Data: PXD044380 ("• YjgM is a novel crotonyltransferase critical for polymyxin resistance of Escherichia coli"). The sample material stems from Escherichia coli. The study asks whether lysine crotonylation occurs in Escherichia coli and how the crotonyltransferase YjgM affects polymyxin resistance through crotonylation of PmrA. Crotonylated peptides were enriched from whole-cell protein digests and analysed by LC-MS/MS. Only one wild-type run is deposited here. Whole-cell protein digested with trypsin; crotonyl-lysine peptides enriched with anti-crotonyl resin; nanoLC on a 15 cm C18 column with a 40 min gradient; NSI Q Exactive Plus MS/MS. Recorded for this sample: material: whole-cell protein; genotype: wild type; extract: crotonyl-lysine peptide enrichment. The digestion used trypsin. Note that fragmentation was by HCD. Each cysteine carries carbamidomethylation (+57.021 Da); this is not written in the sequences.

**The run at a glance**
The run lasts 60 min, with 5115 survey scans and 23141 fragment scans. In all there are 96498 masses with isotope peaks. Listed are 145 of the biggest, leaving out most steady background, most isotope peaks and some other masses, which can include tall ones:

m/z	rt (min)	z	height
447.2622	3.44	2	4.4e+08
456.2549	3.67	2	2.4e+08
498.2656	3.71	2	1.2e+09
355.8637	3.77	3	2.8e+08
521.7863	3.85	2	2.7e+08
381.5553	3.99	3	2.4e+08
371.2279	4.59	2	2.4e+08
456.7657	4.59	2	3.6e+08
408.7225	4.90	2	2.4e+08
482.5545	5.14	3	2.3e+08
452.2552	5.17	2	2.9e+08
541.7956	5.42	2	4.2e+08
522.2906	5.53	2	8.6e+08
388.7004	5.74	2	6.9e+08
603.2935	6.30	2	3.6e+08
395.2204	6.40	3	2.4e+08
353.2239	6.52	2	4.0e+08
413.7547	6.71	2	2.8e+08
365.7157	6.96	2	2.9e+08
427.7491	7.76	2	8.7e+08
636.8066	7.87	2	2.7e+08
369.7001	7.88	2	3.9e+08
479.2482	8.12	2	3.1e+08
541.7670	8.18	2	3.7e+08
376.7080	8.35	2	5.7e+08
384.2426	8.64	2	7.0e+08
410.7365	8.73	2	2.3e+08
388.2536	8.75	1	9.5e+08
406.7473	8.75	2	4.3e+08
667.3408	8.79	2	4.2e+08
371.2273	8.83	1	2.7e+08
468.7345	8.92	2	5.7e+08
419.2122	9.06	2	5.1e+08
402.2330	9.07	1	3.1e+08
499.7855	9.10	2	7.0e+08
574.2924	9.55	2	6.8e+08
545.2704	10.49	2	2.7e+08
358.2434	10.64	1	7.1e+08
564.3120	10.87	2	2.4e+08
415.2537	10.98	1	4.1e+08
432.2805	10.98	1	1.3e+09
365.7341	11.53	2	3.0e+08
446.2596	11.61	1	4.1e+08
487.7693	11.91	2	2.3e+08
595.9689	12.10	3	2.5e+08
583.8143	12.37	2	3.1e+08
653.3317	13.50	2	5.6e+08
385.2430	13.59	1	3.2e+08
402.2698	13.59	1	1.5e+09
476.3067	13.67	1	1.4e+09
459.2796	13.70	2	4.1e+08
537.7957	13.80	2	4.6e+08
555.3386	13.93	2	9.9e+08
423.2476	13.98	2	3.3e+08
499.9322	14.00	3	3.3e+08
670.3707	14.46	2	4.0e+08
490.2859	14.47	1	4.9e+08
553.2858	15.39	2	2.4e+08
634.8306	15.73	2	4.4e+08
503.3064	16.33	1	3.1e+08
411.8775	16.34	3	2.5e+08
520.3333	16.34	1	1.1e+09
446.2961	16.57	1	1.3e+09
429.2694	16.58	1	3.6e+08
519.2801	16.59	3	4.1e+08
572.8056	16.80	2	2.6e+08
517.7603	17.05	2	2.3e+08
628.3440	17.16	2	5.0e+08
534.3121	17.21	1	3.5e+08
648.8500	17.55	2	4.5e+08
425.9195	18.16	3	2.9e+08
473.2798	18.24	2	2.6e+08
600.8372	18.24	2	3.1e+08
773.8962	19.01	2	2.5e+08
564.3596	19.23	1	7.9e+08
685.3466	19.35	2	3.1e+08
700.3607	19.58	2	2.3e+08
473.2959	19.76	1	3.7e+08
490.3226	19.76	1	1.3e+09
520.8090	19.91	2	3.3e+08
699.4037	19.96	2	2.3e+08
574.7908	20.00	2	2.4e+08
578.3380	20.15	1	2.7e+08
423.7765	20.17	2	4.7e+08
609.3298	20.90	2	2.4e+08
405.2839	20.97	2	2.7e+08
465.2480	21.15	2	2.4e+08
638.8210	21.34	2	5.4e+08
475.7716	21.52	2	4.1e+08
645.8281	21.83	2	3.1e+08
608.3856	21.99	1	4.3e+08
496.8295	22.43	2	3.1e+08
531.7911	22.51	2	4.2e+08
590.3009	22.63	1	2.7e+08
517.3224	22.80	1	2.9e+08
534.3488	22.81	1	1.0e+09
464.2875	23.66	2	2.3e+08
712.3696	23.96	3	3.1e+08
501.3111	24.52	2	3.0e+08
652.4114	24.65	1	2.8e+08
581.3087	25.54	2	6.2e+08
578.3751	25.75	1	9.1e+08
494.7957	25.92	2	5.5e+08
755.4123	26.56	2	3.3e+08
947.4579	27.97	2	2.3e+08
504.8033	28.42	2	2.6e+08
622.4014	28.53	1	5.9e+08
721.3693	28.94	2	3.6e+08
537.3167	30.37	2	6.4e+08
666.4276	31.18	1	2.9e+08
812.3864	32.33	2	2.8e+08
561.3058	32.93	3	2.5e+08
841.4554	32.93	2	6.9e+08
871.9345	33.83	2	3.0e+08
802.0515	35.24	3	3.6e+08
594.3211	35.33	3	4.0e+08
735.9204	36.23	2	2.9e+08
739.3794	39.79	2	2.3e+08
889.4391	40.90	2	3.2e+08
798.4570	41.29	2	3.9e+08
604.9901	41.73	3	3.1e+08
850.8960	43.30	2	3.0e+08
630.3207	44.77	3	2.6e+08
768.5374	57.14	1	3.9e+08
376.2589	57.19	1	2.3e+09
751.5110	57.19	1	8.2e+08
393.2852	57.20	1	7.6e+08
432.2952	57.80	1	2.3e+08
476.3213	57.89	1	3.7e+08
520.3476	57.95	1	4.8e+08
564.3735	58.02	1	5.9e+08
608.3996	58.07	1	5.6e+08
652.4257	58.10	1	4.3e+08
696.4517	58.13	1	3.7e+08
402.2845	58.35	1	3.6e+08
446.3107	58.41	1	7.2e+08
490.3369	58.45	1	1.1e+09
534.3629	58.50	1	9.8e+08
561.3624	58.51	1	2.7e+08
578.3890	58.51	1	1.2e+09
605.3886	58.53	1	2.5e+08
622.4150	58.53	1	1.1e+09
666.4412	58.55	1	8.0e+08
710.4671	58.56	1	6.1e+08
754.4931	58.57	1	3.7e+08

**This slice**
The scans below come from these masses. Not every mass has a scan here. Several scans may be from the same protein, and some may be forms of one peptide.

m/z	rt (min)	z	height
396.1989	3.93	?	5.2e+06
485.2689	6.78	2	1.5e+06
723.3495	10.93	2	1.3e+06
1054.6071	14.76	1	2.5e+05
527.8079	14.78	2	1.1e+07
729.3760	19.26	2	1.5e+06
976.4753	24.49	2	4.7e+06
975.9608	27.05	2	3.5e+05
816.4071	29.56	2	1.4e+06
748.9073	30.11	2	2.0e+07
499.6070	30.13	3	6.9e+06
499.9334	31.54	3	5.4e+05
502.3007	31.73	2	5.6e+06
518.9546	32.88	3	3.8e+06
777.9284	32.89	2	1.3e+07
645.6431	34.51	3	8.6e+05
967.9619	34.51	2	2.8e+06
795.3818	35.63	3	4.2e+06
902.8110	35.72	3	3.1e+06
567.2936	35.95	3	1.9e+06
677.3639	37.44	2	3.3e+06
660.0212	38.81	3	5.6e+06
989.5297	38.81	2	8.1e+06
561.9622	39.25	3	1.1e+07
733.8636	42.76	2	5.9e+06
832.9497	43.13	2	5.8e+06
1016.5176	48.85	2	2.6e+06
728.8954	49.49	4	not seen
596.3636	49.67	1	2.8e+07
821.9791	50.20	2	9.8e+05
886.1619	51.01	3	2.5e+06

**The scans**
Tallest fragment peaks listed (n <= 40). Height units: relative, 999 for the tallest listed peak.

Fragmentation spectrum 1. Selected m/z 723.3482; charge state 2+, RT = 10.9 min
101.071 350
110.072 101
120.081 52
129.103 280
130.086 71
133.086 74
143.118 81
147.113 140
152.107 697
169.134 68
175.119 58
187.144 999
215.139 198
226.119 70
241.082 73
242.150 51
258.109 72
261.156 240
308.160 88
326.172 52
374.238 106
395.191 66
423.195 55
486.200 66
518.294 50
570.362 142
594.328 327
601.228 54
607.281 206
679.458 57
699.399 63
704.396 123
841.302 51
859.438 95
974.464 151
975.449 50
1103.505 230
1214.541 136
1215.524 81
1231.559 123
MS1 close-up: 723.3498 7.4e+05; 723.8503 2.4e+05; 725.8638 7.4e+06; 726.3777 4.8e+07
Annotated peaks:
187.144,a2
101.071,Imm-Q
129.103,y1-H2O
261.156,y2
1103.505,y8
607.281,y9-H2O++
215.139,b2
974.464,y7
570.362,y4
147.113,y1
1214.541,y9-NH3
1231.559,y9
374.238,y3
859.438,y6
258.109,int. QE
130.086,y1-NH3
486.200,int. CEK[Crotonyl]
699.399,y5
601.228,int. DCEK[Crotonyl]
326.172,b3-NH3
242.150,int. LQ
Potential peptides:
- TLQEDCEK[Crotonyl]LNK, high, 99%
Source protein: Pantothenate synthetase (panC, Q8X930)

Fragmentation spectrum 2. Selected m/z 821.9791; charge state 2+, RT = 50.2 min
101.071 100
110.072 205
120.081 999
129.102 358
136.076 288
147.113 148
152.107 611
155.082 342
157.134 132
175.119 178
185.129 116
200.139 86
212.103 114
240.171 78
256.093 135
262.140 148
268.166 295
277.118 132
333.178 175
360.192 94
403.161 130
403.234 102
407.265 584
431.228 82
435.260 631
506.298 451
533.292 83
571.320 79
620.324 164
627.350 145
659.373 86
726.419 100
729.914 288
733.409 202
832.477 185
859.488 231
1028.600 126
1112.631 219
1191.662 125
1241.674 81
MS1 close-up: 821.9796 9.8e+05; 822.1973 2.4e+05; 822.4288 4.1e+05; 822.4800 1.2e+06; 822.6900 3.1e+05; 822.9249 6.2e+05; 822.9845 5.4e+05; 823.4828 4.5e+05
Annotated peaks:
129.102,y1-H2O
268.166,int. PGL
136.076,Imm-Y
729.914,y13++
733.409,y7
832.477,y8
333.178,y3
620.324,y6
262.140,y2
147.113,y1
627.350,int. PGLYK[Crotonyl]
157.134,a2
1028.600,y9
1191.662,y10
185.129,b2
726.419,int. PGLYK[Crotonyl]V
533.292,y5
431.228,int. PGLY
Potential peptides:
- IAPGLYK[Crotonyl]VLSSIADK, fairly high, 90%
Source protein: Pantothenate synthetase (panC, Q8X930)

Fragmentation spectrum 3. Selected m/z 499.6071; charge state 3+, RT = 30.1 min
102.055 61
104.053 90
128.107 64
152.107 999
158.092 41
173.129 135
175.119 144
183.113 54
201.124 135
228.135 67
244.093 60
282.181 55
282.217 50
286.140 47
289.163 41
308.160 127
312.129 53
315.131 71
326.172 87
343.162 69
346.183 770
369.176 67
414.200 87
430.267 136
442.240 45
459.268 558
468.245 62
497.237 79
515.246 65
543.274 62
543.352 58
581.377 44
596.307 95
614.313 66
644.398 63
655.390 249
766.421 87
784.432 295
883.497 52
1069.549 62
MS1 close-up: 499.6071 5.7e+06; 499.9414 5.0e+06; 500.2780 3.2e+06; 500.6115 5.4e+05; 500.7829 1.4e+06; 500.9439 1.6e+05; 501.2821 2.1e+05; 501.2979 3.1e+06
Annotated peaks:
346.183,y3
459.268,y4
784.432,y6
655.390,y5
175.119,y1
201.124,b2
173.129,a2
308.160,int. EK[Crotonyl]-H2O
596.307,b6-H2O
766.421,y6-H2O
326.172,int. EK[Crotonyl]
414.200,int. VQDA
315.131,int. QDA
343.162,int. VQD
228.135,int. VQ
614.313,b6
543.274,b5
102.055,Imm-E
244.093,int. QD
282.181,b3-H2O
183.113,b2-H2O
883.497,y7
286.140,int. DAV
442.240,y4-NH3
158.092,y1-NH3
289.163,y2
Potential peptides:
- VTVQDAVEK[Crotonyl]IGNR, high, 99%
Source protein: DNA-directed RNA polymerase subunit omega (rpoZ, P0A802)

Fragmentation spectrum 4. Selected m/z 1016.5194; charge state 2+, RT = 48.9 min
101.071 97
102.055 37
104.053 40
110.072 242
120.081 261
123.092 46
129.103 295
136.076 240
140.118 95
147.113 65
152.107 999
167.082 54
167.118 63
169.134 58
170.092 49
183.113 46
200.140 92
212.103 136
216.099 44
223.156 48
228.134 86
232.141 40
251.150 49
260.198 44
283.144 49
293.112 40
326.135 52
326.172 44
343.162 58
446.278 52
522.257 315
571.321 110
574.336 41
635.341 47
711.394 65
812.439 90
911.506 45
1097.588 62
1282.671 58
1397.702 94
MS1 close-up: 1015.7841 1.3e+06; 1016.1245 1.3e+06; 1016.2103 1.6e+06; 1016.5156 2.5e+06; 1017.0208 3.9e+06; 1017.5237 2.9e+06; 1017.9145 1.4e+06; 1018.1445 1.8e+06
Annotated peaks: none made
Potential peptides: none found

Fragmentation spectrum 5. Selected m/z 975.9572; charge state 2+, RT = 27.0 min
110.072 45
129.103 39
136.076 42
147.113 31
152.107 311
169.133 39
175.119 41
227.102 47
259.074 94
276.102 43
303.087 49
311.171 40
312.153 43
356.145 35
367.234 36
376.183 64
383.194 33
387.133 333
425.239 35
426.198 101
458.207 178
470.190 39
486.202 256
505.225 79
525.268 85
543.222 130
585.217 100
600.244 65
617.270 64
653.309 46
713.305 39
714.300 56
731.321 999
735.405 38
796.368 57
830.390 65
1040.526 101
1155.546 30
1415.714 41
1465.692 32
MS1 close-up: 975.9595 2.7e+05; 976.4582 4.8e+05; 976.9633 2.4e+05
Annotated peaks:
731.321,y6
387.133,b3
486.202,b4
458.207,a4
543.222,b5
426.198,int. GGK[Crotonyl]D
1040.526,y9
585.217,int. PEEND
259.074,b2
505.225,y4
600.244,b6
830.390,y7
376.183,y3
796.368,b7
714.300,y6-NH3
227.102,int. PE
276.102,int. M[Oxidation]Q
312.153,int. K[Crotonyl]D
311.171,int. GGK[Crotonyl]
470.190,int. PEEN
713.305,y6-H2O
129.103,y1-H2O
425.239,int. DPLV
356.145,int. PEE
147.113,y1
1155.546,y10
Potential peptides:
- [Gln->pyro-Glu]-QM[Oxidation]QVGGK[Crotonyl]DPLVPEENDK, high, 99%
Source protein: DNA-directed RNA polymerase subunit omega (rpoZ, P0A802)

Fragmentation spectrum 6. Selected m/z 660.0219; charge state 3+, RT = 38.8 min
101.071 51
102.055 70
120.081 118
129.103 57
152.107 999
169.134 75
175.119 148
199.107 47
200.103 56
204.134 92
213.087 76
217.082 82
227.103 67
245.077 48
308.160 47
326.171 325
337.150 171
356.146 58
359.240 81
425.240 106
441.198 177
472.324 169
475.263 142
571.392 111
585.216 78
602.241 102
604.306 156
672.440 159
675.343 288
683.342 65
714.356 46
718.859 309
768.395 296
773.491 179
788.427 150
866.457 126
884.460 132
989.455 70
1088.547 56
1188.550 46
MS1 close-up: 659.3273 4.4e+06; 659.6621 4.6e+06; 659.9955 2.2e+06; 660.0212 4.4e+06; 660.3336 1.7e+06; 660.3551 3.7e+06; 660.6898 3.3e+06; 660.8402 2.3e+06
Annotated peaks:
326.171,b3
773.491,y7
472.324,y4
672.440,y6
175.119,y1
571.392,y5
425.240,b4
359.240,y3
585.216,int. PEEND
213.087,b2
102.055,Imm-E
356.146,int. PEE
308.160,b3-H2O
1188.550,b10-NH3
Potential peptides:
- DPLVPEENDK[Crotonyl]TTVIALR, high, 99%
Source protein: DNA-directed RNA polymerase subunit omega (rpoZ, P0A802)

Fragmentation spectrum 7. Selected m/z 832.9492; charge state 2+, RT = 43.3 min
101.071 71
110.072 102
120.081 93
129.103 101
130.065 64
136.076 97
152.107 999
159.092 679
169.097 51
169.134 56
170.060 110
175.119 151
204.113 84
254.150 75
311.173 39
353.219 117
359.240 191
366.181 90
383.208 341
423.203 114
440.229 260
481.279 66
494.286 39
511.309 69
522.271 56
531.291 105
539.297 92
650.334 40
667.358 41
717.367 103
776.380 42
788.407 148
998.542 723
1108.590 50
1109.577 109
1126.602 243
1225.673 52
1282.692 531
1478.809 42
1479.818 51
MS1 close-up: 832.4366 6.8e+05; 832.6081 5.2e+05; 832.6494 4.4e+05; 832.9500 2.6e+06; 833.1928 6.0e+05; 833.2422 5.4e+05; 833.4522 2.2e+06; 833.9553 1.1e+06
Annotated peaks:
998.542,y9
159.092,Imm-W
1282.692,y12
383.208,b2
440.229,b3
1126.602,y10
359.240,y3
175.119,y1
788.407,y7
353.219,int. K[Crotonyl]GV
423.203,b3-NH3
1109.577,y10-NH3
531.291,y5
717.367,y6
539.297,b4
366.181,b2-NH3
254.150,int. K[Crotonyl]G
101.071,Imm-Q
481.279,int. K[Crotonyl]GVQ
522.271,b4-NH3
1225.673,y11
1479.818,y13 isotope
1108.590,y10-H2O
1478.809,y13
667.358,b5
650.334,b5-NH3
Potential peptides:
- WK[Crotonyl]GVQPIAWGDALR, high, 99%
Source protein: Anaerobic glycerol-3-phosphate dehydrogenase subunit A (glpA, P0A9C1)

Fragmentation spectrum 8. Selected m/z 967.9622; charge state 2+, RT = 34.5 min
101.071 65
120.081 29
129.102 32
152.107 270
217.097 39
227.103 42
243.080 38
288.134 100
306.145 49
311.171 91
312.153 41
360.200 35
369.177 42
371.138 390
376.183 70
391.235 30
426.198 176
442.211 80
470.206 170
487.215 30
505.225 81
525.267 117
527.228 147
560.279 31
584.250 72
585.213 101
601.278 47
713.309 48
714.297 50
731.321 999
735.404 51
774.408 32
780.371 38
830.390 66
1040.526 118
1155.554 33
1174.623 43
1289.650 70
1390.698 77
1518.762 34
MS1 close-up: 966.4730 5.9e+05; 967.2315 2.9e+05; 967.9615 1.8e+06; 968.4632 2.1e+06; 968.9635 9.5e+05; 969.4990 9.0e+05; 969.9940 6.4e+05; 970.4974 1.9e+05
Relative to scan 5, this peptide measures about 15.99 Da lighter. Shared peaks include scan 5's y3, y4, y6, y7, y9 and y10. Moved by the same mass: that scan's b2 to 243.080, b3 to 371.138, b4 to 470.206, b5 to 527.228, b6 to 584.250.
Annotated peaks:
731.321,y6
371.138,b3
426.198,int. GGK[Crotonyl]D
470.206,b4
527.228,b5
1040.526,y9
585.213,int. PEEND
311.171,int. GGK[Crotonyl]
505.225,y4
442.211,a4
1390.698,y12-H2O
584.250,b6
376.183,y3
830.390,y7
101.071,Imm-Q
714.297,y6-NH3
713.309,y6-H2O
369.177,int. GK[Crotonyl]D
227.103,int. PE
312.153,int. K[Crotonyl]D
780.371,b7
243.080,b2
1155.554,y10
129.102,y1-H2O
487.215,y4-H2O
Potential peptides:
- [Gln->pyro-Glu]-QMQVGGK[Crotonyl]DPLVPEENDK, high, 99%
Source protein: DNA-directed RNA polymerase subunit omega (rpoZ, P0A802)

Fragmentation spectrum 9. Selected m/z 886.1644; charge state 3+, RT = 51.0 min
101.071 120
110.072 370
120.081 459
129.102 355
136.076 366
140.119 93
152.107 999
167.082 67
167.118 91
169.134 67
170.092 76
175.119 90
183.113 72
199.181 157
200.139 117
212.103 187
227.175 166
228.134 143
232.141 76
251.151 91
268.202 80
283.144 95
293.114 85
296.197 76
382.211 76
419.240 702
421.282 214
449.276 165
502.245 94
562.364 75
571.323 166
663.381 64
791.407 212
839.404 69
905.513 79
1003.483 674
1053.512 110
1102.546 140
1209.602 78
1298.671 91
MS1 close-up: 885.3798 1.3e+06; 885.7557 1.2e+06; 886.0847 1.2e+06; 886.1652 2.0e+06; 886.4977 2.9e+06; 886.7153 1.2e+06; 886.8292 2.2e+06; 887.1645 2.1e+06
Annotated peaks:
419.240,y3
1003.483,y9
120.081,Imm-F
791.407,y7
227.175,b2
199.181,a2
228.134,int. GAV
1102.546,y10
502.245,y9++
1298.671,y11
175.119,y1
905.513,b9
382.211,int. PAVN
Potential peptides:
- IIEPAVNPALIGAVK[Crotonyl]VPDGTVDPFR, fairly high, 90%
Source protein: Anaerobic glycerol-3-phosphate dehydrogenase subunit A (glpA, P0A9C1)

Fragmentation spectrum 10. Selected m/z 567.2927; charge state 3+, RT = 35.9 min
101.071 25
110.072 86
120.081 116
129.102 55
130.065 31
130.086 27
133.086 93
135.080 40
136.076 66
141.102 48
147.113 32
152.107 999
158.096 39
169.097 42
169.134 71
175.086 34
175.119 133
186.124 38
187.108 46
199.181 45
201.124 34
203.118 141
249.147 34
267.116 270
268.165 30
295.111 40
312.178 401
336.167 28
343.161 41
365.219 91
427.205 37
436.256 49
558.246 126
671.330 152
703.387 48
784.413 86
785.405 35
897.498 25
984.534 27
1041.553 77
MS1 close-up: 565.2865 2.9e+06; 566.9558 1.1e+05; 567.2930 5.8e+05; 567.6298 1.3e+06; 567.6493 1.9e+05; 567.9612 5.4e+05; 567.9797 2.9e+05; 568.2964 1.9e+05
Annotated peaks:
312.178,y2
267.116,a2
671.330,y5
175.119,y1
558.246,y4
120.081,Imm-F
365.219,int. PAK[Crotonyl]
110.072,Imm-H
784.413,y6
1041.553,y9
703.387,y12++
141.102,int. PA-CO
169.097,int. PA
295.111,b2
427.205,y3
201.124,int. SL
268.165,int. AK[Crotonyl]
336.167,y5++
984.534,y8
897.498,y7
Potential peptides:
- M[Oxidation]FPAK[Crotonyl]GSLLIMDHR, high, 99%
Source protein: Anaerobic glycerol-3-phosphate dehydrogenase subunit A (glpA, P0A9C1)

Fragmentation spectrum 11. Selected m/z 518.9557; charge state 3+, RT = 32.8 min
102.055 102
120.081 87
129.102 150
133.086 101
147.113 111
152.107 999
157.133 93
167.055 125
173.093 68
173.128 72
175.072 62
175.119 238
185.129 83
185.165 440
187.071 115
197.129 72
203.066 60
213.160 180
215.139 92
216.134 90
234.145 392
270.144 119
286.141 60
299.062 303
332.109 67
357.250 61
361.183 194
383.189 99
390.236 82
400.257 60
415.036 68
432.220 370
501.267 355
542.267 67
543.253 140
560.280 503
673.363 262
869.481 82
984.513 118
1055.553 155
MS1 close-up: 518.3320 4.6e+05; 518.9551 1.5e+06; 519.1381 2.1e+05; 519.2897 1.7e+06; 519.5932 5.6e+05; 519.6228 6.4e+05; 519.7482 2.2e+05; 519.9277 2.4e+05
Annotated peaks:
560.280,y5
185.165,a2
432.220,y4
673.363,y6
175.119,y1
361.183,y3
213.160,b2
1055.553,y9
543.253,y5-NH3
984.513,y8
102.055,Imm-E
869.481,y7
542.267,y5-H2O
Potential peptides:
- VLSSIADK[Crotonyl]LQAGER, high, 99%
Source protein: Pantothenate synthetase (panC, Q8X930)

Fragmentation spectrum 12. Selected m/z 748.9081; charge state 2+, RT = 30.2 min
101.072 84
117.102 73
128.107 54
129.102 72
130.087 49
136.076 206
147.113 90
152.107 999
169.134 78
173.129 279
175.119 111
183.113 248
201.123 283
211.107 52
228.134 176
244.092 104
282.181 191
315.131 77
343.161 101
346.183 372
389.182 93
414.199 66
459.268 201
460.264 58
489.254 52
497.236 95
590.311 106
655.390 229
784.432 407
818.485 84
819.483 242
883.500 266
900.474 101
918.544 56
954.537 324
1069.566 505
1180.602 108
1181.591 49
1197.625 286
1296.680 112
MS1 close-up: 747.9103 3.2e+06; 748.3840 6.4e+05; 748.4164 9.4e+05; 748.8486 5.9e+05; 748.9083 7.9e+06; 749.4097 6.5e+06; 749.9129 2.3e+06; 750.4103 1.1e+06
The same neutral mass as scan 3, at another charge and at about the same time. Recurring here: scan 3's b2, y1, y3, y4, y5, y6 and y7.
Annotated peaks:
1069.566,y9
784.432,y6
346.183,y3
954.537,y8
1197.625,y10
201.123,b2
173.129,a2
883.500,y7
183.113,b2-H2O
655.390,y5
459.268,y4
282.181,b3-H2O
228.134,int. VQ
1296.680,y11
175.119,y1
1180.602,y10-NH3
590.311,y10-H2O++
244.092,int. QD
343.161,int. VQD
101.072,Imm-Q
315.131,int. QDA
414.199,int. VQDA
Potential peptides:
- VTVQDAVEK[Crotonyl]IGNR, high, 99%
Source protein: DNA-directed RNA polymerase subunit omega (rpoZ, P0A802)

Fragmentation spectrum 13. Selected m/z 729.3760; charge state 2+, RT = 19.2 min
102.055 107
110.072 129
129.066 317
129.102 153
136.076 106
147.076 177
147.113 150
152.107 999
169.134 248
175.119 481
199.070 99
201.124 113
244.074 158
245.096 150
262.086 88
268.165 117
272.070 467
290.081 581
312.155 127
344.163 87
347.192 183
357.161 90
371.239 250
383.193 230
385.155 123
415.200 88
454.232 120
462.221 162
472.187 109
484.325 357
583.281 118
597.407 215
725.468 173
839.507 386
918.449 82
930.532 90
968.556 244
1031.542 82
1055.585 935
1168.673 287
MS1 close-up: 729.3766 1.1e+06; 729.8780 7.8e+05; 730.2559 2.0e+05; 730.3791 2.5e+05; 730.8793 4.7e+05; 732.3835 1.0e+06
Annotated peaks:
1055.585,y8
290.081,b2
175.119,y1
272.070,b2-H2O
839.507,y6
484.325,y3
1168.673,y9
371.239,y2
968.556,y7
597.407,y4
725.468,y5
385.155,b3-H2O
201.124,int. IS
472.187,b4-H2O
102.055,a1
262.086,a2
Potential peptides:
- ECISENQILK[Crotonyl]R, high, 99%
Source protein: Anaerobic glycerol-3-phosphate dehydrogenase subunit A (glpA, P0A9C1)

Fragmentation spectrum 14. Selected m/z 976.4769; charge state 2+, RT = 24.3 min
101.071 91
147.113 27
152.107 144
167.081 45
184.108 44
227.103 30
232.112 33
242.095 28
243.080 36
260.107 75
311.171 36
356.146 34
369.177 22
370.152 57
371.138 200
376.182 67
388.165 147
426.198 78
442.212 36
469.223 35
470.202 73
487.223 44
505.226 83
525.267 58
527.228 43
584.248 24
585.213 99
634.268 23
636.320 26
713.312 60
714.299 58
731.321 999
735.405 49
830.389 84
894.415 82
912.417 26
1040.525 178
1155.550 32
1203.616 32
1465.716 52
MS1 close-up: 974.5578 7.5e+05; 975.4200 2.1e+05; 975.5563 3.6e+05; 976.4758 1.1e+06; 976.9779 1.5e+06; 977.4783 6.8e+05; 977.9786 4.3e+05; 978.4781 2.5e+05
Compared with scan 8, this peptide measures about 17.03 Da heavier. Shared peaks include scan 8's y3, y4, y6, y7, y9 and y10. Moved by the same mass: scan 8's b2 to 260.107, b3 to 388.165.
Annotated peaks:
731.321,y6
371.138,b3-NH3
1040.525,y9
388.165,b3
585.213,int. PEEND
101.071,a1
830.389,y7
505.226,y4
894.415,b8-H2O
426.198,int. GGK[Crotonyl]D
260.107,b2
470.202,b4-NH3
376.182,y3
713.312,y6-H2O
714.299,y6-NH3
370.152,b3-H2O
1465.716,y13
527.228,b5-NH3
311.171,int. GGK[Crotonyl]
243.080,b2-NH3
469.223,b4-H2O
356.146,int. PEE
232.112,a2
1155.550,y10
1203.616,b11-H2O
227.103,int. PE
242.095,b2-H2O
147.113,y1
912.417,b8
584.248,b6-NH3
634.268,y5
369.177,int. GK[Crotonyl]D
Potential peptides:
- QMQVGGK[Crotonyl]DPLVPEENDK, high, 99%
Source protein: DNA-directed RNA polymerase subunit omega (rpoZ, P0A802)

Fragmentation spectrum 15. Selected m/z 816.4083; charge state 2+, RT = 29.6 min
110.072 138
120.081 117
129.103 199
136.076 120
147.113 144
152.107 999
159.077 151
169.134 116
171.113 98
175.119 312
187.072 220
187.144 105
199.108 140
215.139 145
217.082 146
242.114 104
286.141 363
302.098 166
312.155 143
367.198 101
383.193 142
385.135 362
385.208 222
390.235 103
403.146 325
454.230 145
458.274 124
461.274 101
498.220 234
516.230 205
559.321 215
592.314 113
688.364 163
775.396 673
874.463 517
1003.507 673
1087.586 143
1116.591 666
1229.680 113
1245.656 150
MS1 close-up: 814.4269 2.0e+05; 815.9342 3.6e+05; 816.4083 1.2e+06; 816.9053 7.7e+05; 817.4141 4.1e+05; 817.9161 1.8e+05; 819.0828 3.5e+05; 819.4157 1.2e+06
Annotated peaks:
775.396,y6
1003.507,y8
1116.591,y9
874.463,y7
385.135,b4-H2O
403.146,b4
175.119,y1
498.220,b5-H2O
385.208,int. TSK[Crotonyl]
187.072,b2
559.321,y4
516.230,b5
302.098,b3
688.364,y5
159.077,a2
217.082,int. DT
215.139,int. TL
458.274,y3
1229.680,y10
187.144,int. TL-CO
367.198,int. TSK[Crotonyl]-H2O
Potential peptides:
- DADTLLEVSETSK[Crotonyl]R, high, 99%
Source protein: Pantothenate synthetase (panC, Q8X930)

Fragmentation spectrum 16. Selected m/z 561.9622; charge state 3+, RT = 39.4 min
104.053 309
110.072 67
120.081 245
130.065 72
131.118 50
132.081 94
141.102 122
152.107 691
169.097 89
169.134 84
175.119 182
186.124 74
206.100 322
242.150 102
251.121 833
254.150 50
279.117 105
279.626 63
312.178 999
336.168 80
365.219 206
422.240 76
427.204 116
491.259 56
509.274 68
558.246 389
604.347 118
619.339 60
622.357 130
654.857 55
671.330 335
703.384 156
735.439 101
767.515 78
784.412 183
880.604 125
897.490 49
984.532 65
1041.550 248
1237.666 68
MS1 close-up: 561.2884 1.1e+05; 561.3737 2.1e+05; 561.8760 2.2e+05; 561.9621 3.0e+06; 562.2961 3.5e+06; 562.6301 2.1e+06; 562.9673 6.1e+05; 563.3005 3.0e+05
Relative to scan 10, the neutral mass is about 15.99 Da lighter. The peaks in common include scan 10's y4, y5, y5++, y6, y7, y8, y9 and y12++. Moved by the same mass: that scan's b2 to 279.117.
Annotated peaks:
312.178,y2
251.121,a2
558.246,y4
671.330,y5
104.053,Imm-M
1041.550,y9
120.081,Imm-F
365.219,int. PAK[Crotonyl]
784.412,y6
175.119,y1
703.384,y12++
622.357,int. PAK[Crotonyl]GSL
141.102,int. PA-CO
427.204,y3
279.117,b2
169.097,int. PA
336.168,y5++
422.240,int. PAK[Crotonyl]G
509.274,int. PAK[Crotonyl]GS
1237.666,y10
110.072,Imm-H
984.532,y8
279.626,y4++
619.339,y10++
654.857,y11++
254.150,int. K[Crotonyl]G
897.490,y7
Potential peptides:
- MFPAK[Crotonyl]GSLLIMDHR, high, 99%
Source protein: Anaerobic glycerol-3-phosphate dehydrogenase subunit A (glpA, P0A9C1)

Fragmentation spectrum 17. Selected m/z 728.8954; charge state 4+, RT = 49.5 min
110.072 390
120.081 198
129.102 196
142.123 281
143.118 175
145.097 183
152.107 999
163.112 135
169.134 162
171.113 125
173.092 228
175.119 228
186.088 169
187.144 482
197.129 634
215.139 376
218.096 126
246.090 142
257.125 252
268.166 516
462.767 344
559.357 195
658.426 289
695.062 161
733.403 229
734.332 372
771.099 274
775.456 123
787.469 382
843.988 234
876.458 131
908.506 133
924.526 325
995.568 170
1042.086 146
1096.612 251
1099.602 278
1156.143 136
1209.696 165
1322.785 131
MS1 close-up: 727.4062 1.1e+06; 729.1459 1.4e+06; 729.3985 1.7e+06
Annotated peaks:
197.129,b2-H2O
268.166,b3-H2O
187.144,a2
110.072,Imm-H
787.469,y7
215.139,b2
462.767,y8++
924.526,y8
658.426,y6
1099.602,y20++
771.099,y21+++
257.125,int. AAN
1096.612,y10
843.988,y16++
733.403,y20+++
173.092,int. TA
175.119,y1
559.357,y5
145.097,int. TA-CO
143.118,int. AV-CO
995.568,y9
186.088,int. AN
1209.696,y11
695.062,y19+++
1042.086,y19++
246.090,int. NM
1156.143,y21++
908.506,y17++
1322.785,y12
218.096,int. NM-CO
171.113,int. AV
775.456,y15++
Potential peptides:
- LTAANMLDAK[Crotonyl]EHGAVILTAHEVTGLIR, high, 99%
Source protein: Anaerobic glycerol-3-phosphate dehydrogenase subunit A (glpA, P0A9C1)

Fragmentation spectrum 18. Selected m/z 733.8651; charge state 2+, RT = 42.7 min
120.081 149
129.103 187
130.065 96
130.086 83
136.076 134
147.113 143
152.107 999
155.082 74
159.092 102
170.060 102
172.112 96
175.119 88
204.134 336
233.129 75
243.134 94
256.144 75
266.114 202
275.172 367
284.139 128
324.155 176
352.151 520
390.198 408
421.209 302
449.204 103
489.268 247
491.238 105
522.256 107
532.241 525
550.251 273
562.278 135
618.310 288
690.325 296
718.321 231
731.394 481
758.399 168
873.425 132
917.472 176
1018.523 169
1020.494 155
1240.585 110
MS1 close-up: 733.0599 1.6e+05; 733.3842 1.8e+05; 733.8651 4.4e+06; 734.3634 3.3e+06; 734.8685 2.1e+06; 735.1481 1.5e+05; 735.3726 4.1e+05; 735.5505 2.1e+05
Annotated peaks: none made
Potential peptides: unassigned

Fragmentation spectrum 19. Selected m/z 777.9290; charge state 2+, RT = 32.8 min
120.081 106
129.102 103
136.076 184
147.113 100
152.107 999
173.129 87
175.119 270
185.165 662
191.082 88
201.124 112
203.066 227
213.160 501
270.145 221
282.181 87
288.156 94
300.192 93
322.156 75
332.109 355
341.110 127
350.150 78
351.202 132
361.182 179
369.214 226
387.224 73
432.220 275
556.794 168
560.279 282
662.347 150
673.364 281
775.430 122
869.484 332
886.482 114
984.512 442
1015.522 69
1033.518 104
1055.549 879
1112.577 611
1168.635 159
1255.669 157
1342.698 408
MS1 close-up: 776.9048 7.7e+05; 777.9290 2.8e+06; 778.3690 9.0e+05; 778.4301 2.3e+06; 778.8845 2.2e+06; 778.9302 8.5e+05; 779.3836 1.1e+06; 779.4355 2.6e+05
The same neutral mass as scan 11, at another charge and at about the same time. Recurring here: scan 11's y1, y3, y4, y5, y6, y7, y8 and y9.
Annotated peaks:
1055.549,y9
185.165,a2
213.160,b2
984.512,y8
1342.698,y12
869.484,y7
560.279,y5
673.364,y6
432.220,y4
175.119,y1
369.214,b4-H2O
270.145,int. LSS-H2O
361.182,y3
1168.635,y10
1255.669,y11
201.124,int. LS
288.156,int. LSS
300.192,b3
282.181,b3-H2O
173.129,int. LS-CO
387.224,b4
Potential peptides:
- VLSSIADK[Crotonyl]LQAGER, high, 99%
Source protein: Pantothenate synthetase (panC, Q8X930)

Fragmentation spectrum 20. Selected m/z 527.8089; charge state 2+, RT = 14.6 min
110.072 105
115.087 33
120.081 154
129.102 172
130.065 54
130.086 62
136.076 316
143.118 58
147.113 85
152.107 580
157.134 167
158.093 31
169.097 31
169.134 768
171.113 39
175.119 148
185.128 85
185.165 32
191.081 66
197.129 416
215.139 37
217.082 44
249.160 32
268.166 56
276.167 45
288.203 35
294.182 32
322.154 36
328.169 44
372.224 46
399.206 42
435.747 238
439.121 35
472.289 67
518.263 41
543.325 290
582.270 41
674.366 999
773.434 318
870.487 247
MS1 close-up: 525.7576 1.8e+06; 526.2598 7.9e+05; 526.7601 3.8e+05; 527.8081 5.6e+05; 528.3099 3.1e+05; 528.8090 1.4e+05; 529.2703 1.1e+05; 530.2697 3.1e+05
Annotated peaks:
674.366,y5
169.134,int. PV-CO
197.129,int. PV
773.434,y6
543.325,y4
870.487,y7
435.747,y7++
157.134,a2
175.119,y1
185.128,b2
472.289,y3
268.166,int. AK[Crotonyl]
276.167,y2
328.169,int. PVM
399.206,int. MAK[Crotonyl]
158.093,y1-NH3
169.097,int. AP
Potential peptides:
- LAPVMAK[Crotonyl]TR, high, 99%
Source protein: Anaerobic glycerol-3-phosphate dehydrogenase subunit A (glpA, P0A9C1)

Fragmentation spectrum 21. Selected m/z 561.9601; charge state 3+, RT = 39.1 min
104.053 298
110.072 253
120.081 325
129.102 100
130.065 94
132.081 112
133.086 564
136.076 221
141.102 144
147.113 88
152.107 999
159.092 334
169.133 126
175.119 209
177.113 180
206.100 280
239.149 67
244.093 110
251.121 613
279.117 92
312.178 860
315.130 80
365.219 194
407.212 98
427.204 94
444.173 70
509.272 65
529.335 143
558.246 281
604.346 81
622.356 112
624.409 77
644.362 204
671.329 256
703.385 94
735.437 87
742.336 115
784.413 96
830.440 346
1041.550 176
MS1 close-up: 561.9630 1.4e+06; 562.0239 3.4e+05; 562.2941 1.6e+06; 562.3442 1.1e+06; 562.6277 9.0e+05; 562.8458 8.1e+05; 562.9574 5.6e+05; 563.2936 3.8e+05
Same precursor as scan 16 and at about the same time. Shared peaks include scan 16's y1, y2, y3, y4, y5, y6, y9 and y12++.
Annotated peaks:
312.178,y2
251.121,a2
120.081,Imm-F
104.053,Imm-M
558.246,y4
671.329,y5
110.072,Imm-H
175.119,y1
365.219,int. PAK[Crotonyl]
1041.550,y9
622.356,int. PAK[Crotonyl]GSL
784.413,y6
703.385,y12++
427.204,y3
279.117,b2
509.272,int. PAK[Crotonyl]GS
Potential peptides:
- MFPAK[Crotonyl]GSLLIMDHR, high, 99%
Source protein: Anaerobic glycerol-3-phosphate dehydrogenase subunit A (glpA, P0A9C1)

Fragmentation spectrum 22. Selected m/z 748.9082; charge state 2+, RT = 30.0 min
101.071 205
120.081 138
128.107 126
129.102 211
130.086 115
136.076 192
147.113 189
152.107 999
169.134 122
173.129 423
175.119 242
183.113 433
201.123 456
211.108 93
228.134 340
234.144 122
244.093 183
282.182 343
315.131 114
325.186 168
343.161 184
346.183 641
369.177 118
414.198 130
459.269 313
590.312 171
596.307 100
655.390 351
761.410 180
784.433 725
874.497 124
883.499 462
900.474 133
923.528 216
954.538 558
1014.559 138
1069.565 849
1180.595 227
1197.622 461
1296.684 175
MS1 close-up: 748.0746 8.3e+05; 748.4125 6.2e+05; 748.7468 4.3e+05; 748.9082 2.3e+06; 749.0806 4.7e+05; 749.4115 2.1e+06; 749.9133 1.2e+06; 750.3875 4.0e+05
Same precursor as scan 12 and at about the same time. Shared peaks include scan 12's y4, y5, y6, y7, y8, y9, y10 and y11.
Annotated peaks:
1069.565,y9
784.433,y6
346.183,y3
954.538,y8
883.499,y7
1197.622,y10
201.123,b2
183.113,b2-H2O
173.129,a2
655.390,y5
282.182,b3-H2O
228.134,int. VQ
459.269,y4
175.119,y1
1180.595,y10-NH3
101.071,Imm-Q
343.161,int. VQD
244.093,int. QD
1296.684,y11
590.312,y10-H2O++
414.198,int. VQDA
315.131,int. QDA
596.307,b6-H2O
Potential peptides:
- VTVQDAVEK[Crotonyl]IGNR, high, 99%
Source protein: DNA-directed RNA polymerase subunit omega (rpoZ, P0A802)

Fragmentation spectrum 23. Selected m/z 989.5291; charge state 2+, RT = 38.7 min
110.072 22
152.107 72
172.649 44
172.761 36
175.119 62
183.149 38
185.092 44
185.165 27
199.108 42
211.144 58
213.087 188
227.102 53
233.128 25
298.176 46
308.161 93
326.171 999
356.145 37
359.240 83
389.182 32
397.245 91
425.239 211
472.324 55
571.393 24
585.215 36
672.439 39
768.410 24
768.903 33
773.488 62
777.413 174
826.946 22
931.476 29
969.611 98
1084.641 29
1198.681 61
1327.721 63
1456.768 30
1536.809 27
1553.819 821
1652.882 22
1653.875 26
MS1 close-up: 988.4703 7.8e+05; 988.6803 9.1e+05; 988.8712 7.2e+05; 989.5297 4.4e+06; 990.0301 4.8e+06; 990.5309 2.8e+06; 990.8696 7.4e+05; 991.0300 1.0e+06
Same neutral mass as scan 6, in a different charge state and at about the same time. Recurring here: that scan's b3, b4, y1, y3, y4, y5, y6 and y7.
Annotated peaks:
326.171,b3
1553.819,y13
425.239,b4
213.087,b2
777.413,y13++
969.611,y8
308.161,b3-H2O
397.245,a4
359.240,y3
1327.721,y11
175.119,y1
773.488,y7
1198.681,y10
211.144,int. PL
472.324,y4
227.102,int. PE
298.176,a3
185.092,a2
199.108,int. PE-CO
672.439,y6
183.149,int. PL-CO
356.145,int. PEE
585.215,int. PEEND
768.903,y13-NH3++
1456.768,y12
1084.641,y9
1653.875,y14 isotope
571.393,y5
768.410,y13-H2O++
826.946,y14++
1652.882,y14
Potential peptides:
- DPLVPEENDK[Crotonyl]TTVIALR, high, 99%
Source protein: DNA-directed RNA polymerase subunit omega (rpoZ, P0A802)

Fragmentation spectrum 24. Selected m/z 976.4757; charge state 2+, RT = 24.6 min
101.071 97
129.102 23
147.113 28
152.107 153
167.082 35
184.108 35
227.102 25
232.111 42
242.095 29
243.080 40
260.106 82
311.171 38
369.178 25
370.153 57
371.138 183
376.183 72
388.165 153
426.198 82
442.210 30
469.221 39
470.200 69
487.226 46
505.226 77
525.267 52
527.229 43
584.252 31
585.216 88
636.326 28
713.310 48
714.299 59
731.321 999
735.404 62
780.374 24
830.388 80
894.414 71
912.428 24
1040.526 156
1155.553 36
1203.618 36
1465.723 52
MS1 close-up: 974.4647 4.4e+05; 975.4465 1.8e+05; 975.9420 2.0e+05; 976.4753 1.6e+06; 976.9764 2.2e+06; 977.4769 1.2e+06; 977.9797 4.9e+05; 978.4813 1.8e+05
The same precursor as scan 14 and at about the same time. Recurring here: that scan's y1, y3, y4, y6, y7, y9, y10 and y13.
Annotated peaks:
731.321,y6
371.138,b3-NH3
1040.526,y9
388.165,b3
101.071,a1
585.216,int. PEEND
426.198,int. GGK[Crotonyl]D
260.106,b2
830.388,y7
505.226,y4
376.183,y3
894.414,b8-H2O
714.299,y6-NH3
370.153,b3-H2O
1465.723,y13
713.310,y6-H2O
527.229,b5-NH3
232.111,a2
243.080,b2-NH3
469.221,b4-H2O
311.171,int. GGK[Crotonyl]
1203.618,b11-H2O
1155.553,y10
584.252,b6-NH3
242.095,b2-H2O
147.113,y1
227.102,int. PE
369.178,int. GK[Crotonyl]D
912.428,b8
780.374,b7-NH3
129.102,y1-H2O
Potential peptides:
- QMQVGGK[Crotonyl]DPLVPEENDK, high, 99%
Source protein: DNA-directed RNA polymerase subunit omega (rpoZ, P0A802)

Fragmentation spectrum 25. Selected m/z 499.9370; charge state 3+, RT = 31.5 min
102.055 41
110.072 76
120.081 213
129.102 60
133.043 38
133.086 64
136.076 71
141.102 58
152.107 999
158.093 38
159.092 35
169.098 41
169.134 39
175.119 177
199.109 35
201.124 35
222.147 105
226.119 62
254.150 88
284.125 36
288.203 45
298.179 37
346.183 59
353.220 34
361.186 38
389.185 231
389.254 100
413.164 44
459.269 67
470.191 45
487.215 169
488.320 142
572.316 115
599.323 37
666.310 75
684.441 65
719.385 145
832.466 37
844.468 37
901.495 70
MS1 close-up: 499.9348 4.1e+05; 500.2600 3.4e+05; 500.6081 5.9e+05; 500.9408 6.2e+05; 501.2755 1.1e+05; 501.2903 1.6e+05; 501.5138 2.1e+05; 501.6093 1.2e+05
Annotated peaks:
175.119,y1
459.269,y4
346.183,y3
102.055,Imm-E
158.093,y1-NH3
599.323,y10++
201.124,b2
Potential peptides:
- VTVQDAVEK[Crotonyl]IGNR isolated at M+1, very low, 25%
- VTVQ[Deamidated]DAVEK[Crotonyl]IGNR, very low, 15%
- something else, low, 60%
Source protein: DNA-directed RNA polymerase subunit omega (rpoZ, P0A802), if the peptide is right

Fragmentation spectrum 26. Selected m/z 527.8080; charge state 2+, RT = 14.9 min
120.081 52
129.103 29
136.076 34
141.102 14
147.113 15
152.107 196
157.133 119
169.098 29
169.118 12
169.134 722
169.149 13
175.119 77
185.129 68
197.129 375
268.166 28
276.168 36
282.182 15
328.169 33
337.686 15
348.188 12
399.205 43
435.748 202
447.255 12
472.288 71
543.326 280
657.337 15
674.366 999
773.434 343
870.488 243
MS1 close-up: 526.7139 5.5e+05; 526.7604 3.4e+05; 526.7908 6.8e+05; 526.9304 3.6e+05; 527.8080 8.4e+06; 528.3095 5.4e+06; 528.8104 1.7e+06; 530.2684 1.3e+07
The same precursor as scan 20 and at about the same time. Shared peaks include that scan's y1, y2, y3, y4, y5, y6, y7 and y7++.
Annotated peaks:
674.366,y5
169.134,int. PV-CO
197.129,int. PV
773.434,y6
543.326,y4
870.488,y7
435.748,y7++
157.133,a2
175.119,y1
472.288,y3
185.129,b2
399.205,int. MAK[Crotonyl]
276.168,y2
328.169,int. PVM
169.098,int. AP
268.166,int. AK[Crotonyl]
337.686,y5++
282.182,b3
657.337,y5-NH3
141.102,int. AP-CO
Potential peptides:
- LAPVMAK[Crotonyl]TR, high, 99%
Source protein: Anaerobic glycerol-3-phosphate dehydrogenase subunit A (glpA, P0A9C1)

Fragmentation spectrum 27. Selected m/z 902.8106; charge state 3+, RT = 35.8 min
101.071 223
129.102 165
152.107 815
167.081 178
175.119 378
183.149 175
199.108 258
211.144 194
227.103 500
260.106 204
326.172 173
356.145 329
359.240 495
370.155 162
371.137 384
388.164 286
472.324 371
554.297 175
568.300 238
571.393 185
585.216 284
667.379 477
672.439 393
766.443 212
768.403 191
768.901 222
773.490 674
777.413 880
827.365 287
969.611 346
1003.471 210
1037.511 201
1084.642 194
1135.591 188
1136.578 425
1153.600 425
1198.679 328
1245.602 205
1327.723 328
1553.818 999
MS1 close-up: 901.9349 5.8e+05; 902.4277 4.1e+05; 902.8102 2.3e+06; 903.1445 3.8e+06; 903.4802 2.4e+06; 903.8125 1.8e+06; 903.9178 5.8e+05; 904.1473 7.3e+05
Relative to scan 6, this peptide measures about 728.37 Da heavier. The peaks in common include scan 6's y1, y3, y4, y5, y6 and y7. Shifted by that mass: scan 6's b4 to 1153.600 (b11 here).
Annotated peaks:
1553.818,y13
777.413,y13++
773.490,y7
227.103,int. PE
359.240,y3
1136.578,b11-NH3
1153.600,b11
672.439,y6
371.137,b3-NH3
175.119,y1
472.324,y4
969.611,y8
356.145,int. PEE
1327.723,y11
1198.679,y10
827.365,b8-NH3
388.164,b3
585.216,int. PEEND
199.108,int. PE-CO
568.300,b11-H2O++
101.071,a1
768.901,y13-NH3++
260.106,b2
1037.511,b10-NH3
211.144,int. PL
1084.642,y9
768.403,y13-H2O++
1135.591,b11-H2O
571.393,y5
183.149,int. PL-CO
326.172,int. DPL
370.155,b3-H2O
Potential peptides:
- QMQVGGKDPLVPEENDK[Crotonyl]TTVIALR, high, 99%
Source protein: DNA-directed RNA polymerase subunit omega (rpoZ, P0A802)

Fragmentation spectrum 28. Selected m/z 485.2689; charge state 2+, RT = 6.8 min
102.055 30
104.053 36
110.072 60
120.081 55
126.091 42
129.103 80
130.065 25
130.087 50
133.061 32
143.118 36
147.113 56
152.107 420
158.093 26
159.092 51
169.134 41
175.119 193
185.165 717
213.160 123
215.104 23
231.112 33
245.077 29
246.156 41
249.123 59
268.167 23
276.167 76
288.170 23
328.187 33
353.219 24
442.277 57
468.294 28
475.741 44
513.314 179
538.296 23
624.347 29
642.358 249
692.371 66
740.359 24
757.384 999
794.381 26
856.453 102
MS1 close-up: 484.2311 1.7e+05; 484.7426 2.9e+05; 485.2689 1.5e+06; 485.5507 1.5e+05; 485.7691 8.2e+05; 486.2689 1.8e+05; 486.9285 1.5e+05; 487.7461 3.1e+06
Annotated peaks:
757.384,y6
185.165,a2
642.358,y5
175.119,y1
513.314,y4
213.160,b2
856.453,y7
442.277,y3
246.156,y2
328.187,b3
102.055,Imm-E
245.077,int. DE
624.347,y5-H2O
158.093,y1-NH3
740.359,y6-NH3
268.167,int. AK[Crotonyl]
215.104,int. VD
Potential peptides:
- LVDEAK[Crotonyl]AR, fairly high, 90%
Source protein: Pantothenate synthetase (panC, Q8X930)

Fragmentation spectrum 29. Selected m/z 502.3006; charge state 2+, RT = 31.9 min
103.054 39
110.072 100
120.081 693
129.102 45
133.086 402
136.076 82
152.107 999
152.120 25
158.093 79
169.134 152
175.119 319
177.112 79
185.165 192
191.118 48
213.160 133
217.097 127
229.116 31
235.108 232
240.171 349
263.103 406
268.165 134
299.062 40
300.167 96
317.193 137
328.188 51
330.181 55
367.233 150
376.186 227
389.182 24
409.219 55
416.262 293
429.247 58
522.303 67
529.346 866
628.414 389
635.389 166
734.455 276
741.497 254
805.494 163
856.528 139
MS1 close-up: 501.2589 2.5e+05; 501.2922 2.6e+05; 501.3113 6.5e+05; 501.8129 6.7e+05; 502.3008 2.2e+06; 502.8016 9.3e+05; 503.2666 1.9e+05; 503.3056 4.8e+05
Annotated peaks:
529.346,y5
120.081,Imm-F
263.103,b2
628.414,y6
175.119,y1
416.262,y4
741.497,y7
235.108,a2
376.186,b3
185.165,int. LV-CO
856.528,y8
317.193,y3
213.160,int. LV
300.167,y3-NH3
158.093,y1-NH3
328.188,int. DLV
229.116,int. DL
Potential peptides:
- FDLVLVAAR, high, 99%
Source protein: DNA-directed RNA polymerase subunit omega (rpoZ, P0A802)

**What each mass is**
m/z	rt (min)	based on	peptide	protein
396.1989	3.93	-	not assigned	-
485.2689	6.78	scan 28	LVDEAK[Crotonyl]AR	panC
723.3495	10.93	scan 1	TLQEDCEK[Crotonyl]LNK	panC
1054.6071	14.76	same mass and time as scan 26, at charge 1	LAPVMAK[Crotonyl]TR	glpA
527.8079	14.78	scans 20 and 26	LAPVMAK[Crotonyl]TR	glpA
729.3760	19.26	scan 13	ECISENQILK[Crotonyl]R	glpA
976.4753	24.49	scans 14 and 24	QMQVGGK[Crotonyl]DPLVPEENDK	rpoZ
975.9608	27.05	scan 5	[Gln->pyro-Glu]-QM[Oxidation]QVGGK[Crotonyl]DPLVPEENDK	rpoZ
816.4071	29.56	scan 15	DADTLLEVSETSK[Crotonyl]R	panC
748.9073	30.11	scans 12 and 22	VTVQDAVEK[Crotonyl]IGNR	rpoZ
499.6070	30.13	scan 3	VTVQDAVEK[Crotonyl]IGNR	rpoZ
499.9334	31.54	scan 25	VTVQDAVEK[Crotonyl]IGNR isolated at M+1 (only a guess)	rpoZ, if the peptide is right
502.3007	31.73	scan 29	FDLVLVAAR	rpoZ
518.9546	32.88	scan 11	VLSSIADK[Crotonyl]LQAGER	panC
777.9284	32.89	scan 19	VLSSIADK[Crotonyl]LQAGER	panC
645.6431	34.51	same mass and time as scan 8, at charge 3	[Gln->pyro-Glu]-QMQVGGK[Crotonyl]DPLVPEENDK	rpoZ
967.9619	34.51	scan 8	[Gln->pyro-Glu]-QMQVGGK[Crotonyl]DPLVPEENDK	rpoZ
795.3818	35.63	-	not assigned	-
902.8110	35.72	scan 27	QMQVGGKDPLVPEENDK[Crotonyl]TTVIALR	rpoZ
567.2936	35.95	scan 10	M[Oxidation]FPAK[Crotonyl]GSLLIMDHR	glpA
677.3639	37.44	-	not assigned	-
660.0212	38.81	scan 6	DPLVPEENDK[Crotonyl]TTVIALR	rpoZ
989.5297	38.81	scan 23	DPLVPEENDK[Crotonyl]TTVIALR	rpoZ
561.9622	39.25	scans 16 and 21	MFPAK[Crotonyl]GSLLIMDHR	glpA
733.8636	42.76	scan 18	not assigned	-
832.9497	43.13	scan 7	WK[Crotonyl]GVQPIAWGDALR	glpA
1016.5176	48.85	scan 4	not assigned	-
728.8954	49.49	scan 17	LTAANMLDAK[Crotonyl]EHGAVILTAHEVTGLIR	glpA
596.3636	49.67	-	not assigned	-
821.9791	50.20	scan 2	IAPGLYK[Crotonyl]VLSSIADK	panC
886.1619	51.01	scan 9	IIEPAVNPALIGAVK[Crotonyl]VPDGTVDPFR	glpA

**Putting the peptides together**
- Scans 1, 2, 11, 15, 19 and 28: 5 peptides of Pantothenate synthetase (panC, Q8X930). These scans cover residues 40-47, 74-84, 200-220 and 247-260 of its 283 residues.
- Scans 3, 5, 6, 8, 12, 14, 22, 23, 24, 27 and 29: 5 peptides of DNA-directed RNA polymerase subunit omega (rpoZ, P0A802). These scans cover residues 4-25 and 29-52 of its 91 residues. Scan 25 may belong here too.
- Scans 7, 9, 10, 13, 16, 17, 20, 21 and 26: 6 peptides of Anaerobic glycerol-3-phosphate dehydrogenase subunit A (glpA, P0A9C1). These scans cover residues 70-80, 128-179, 226-239, 298-306 and 506-519 of its 542 residues.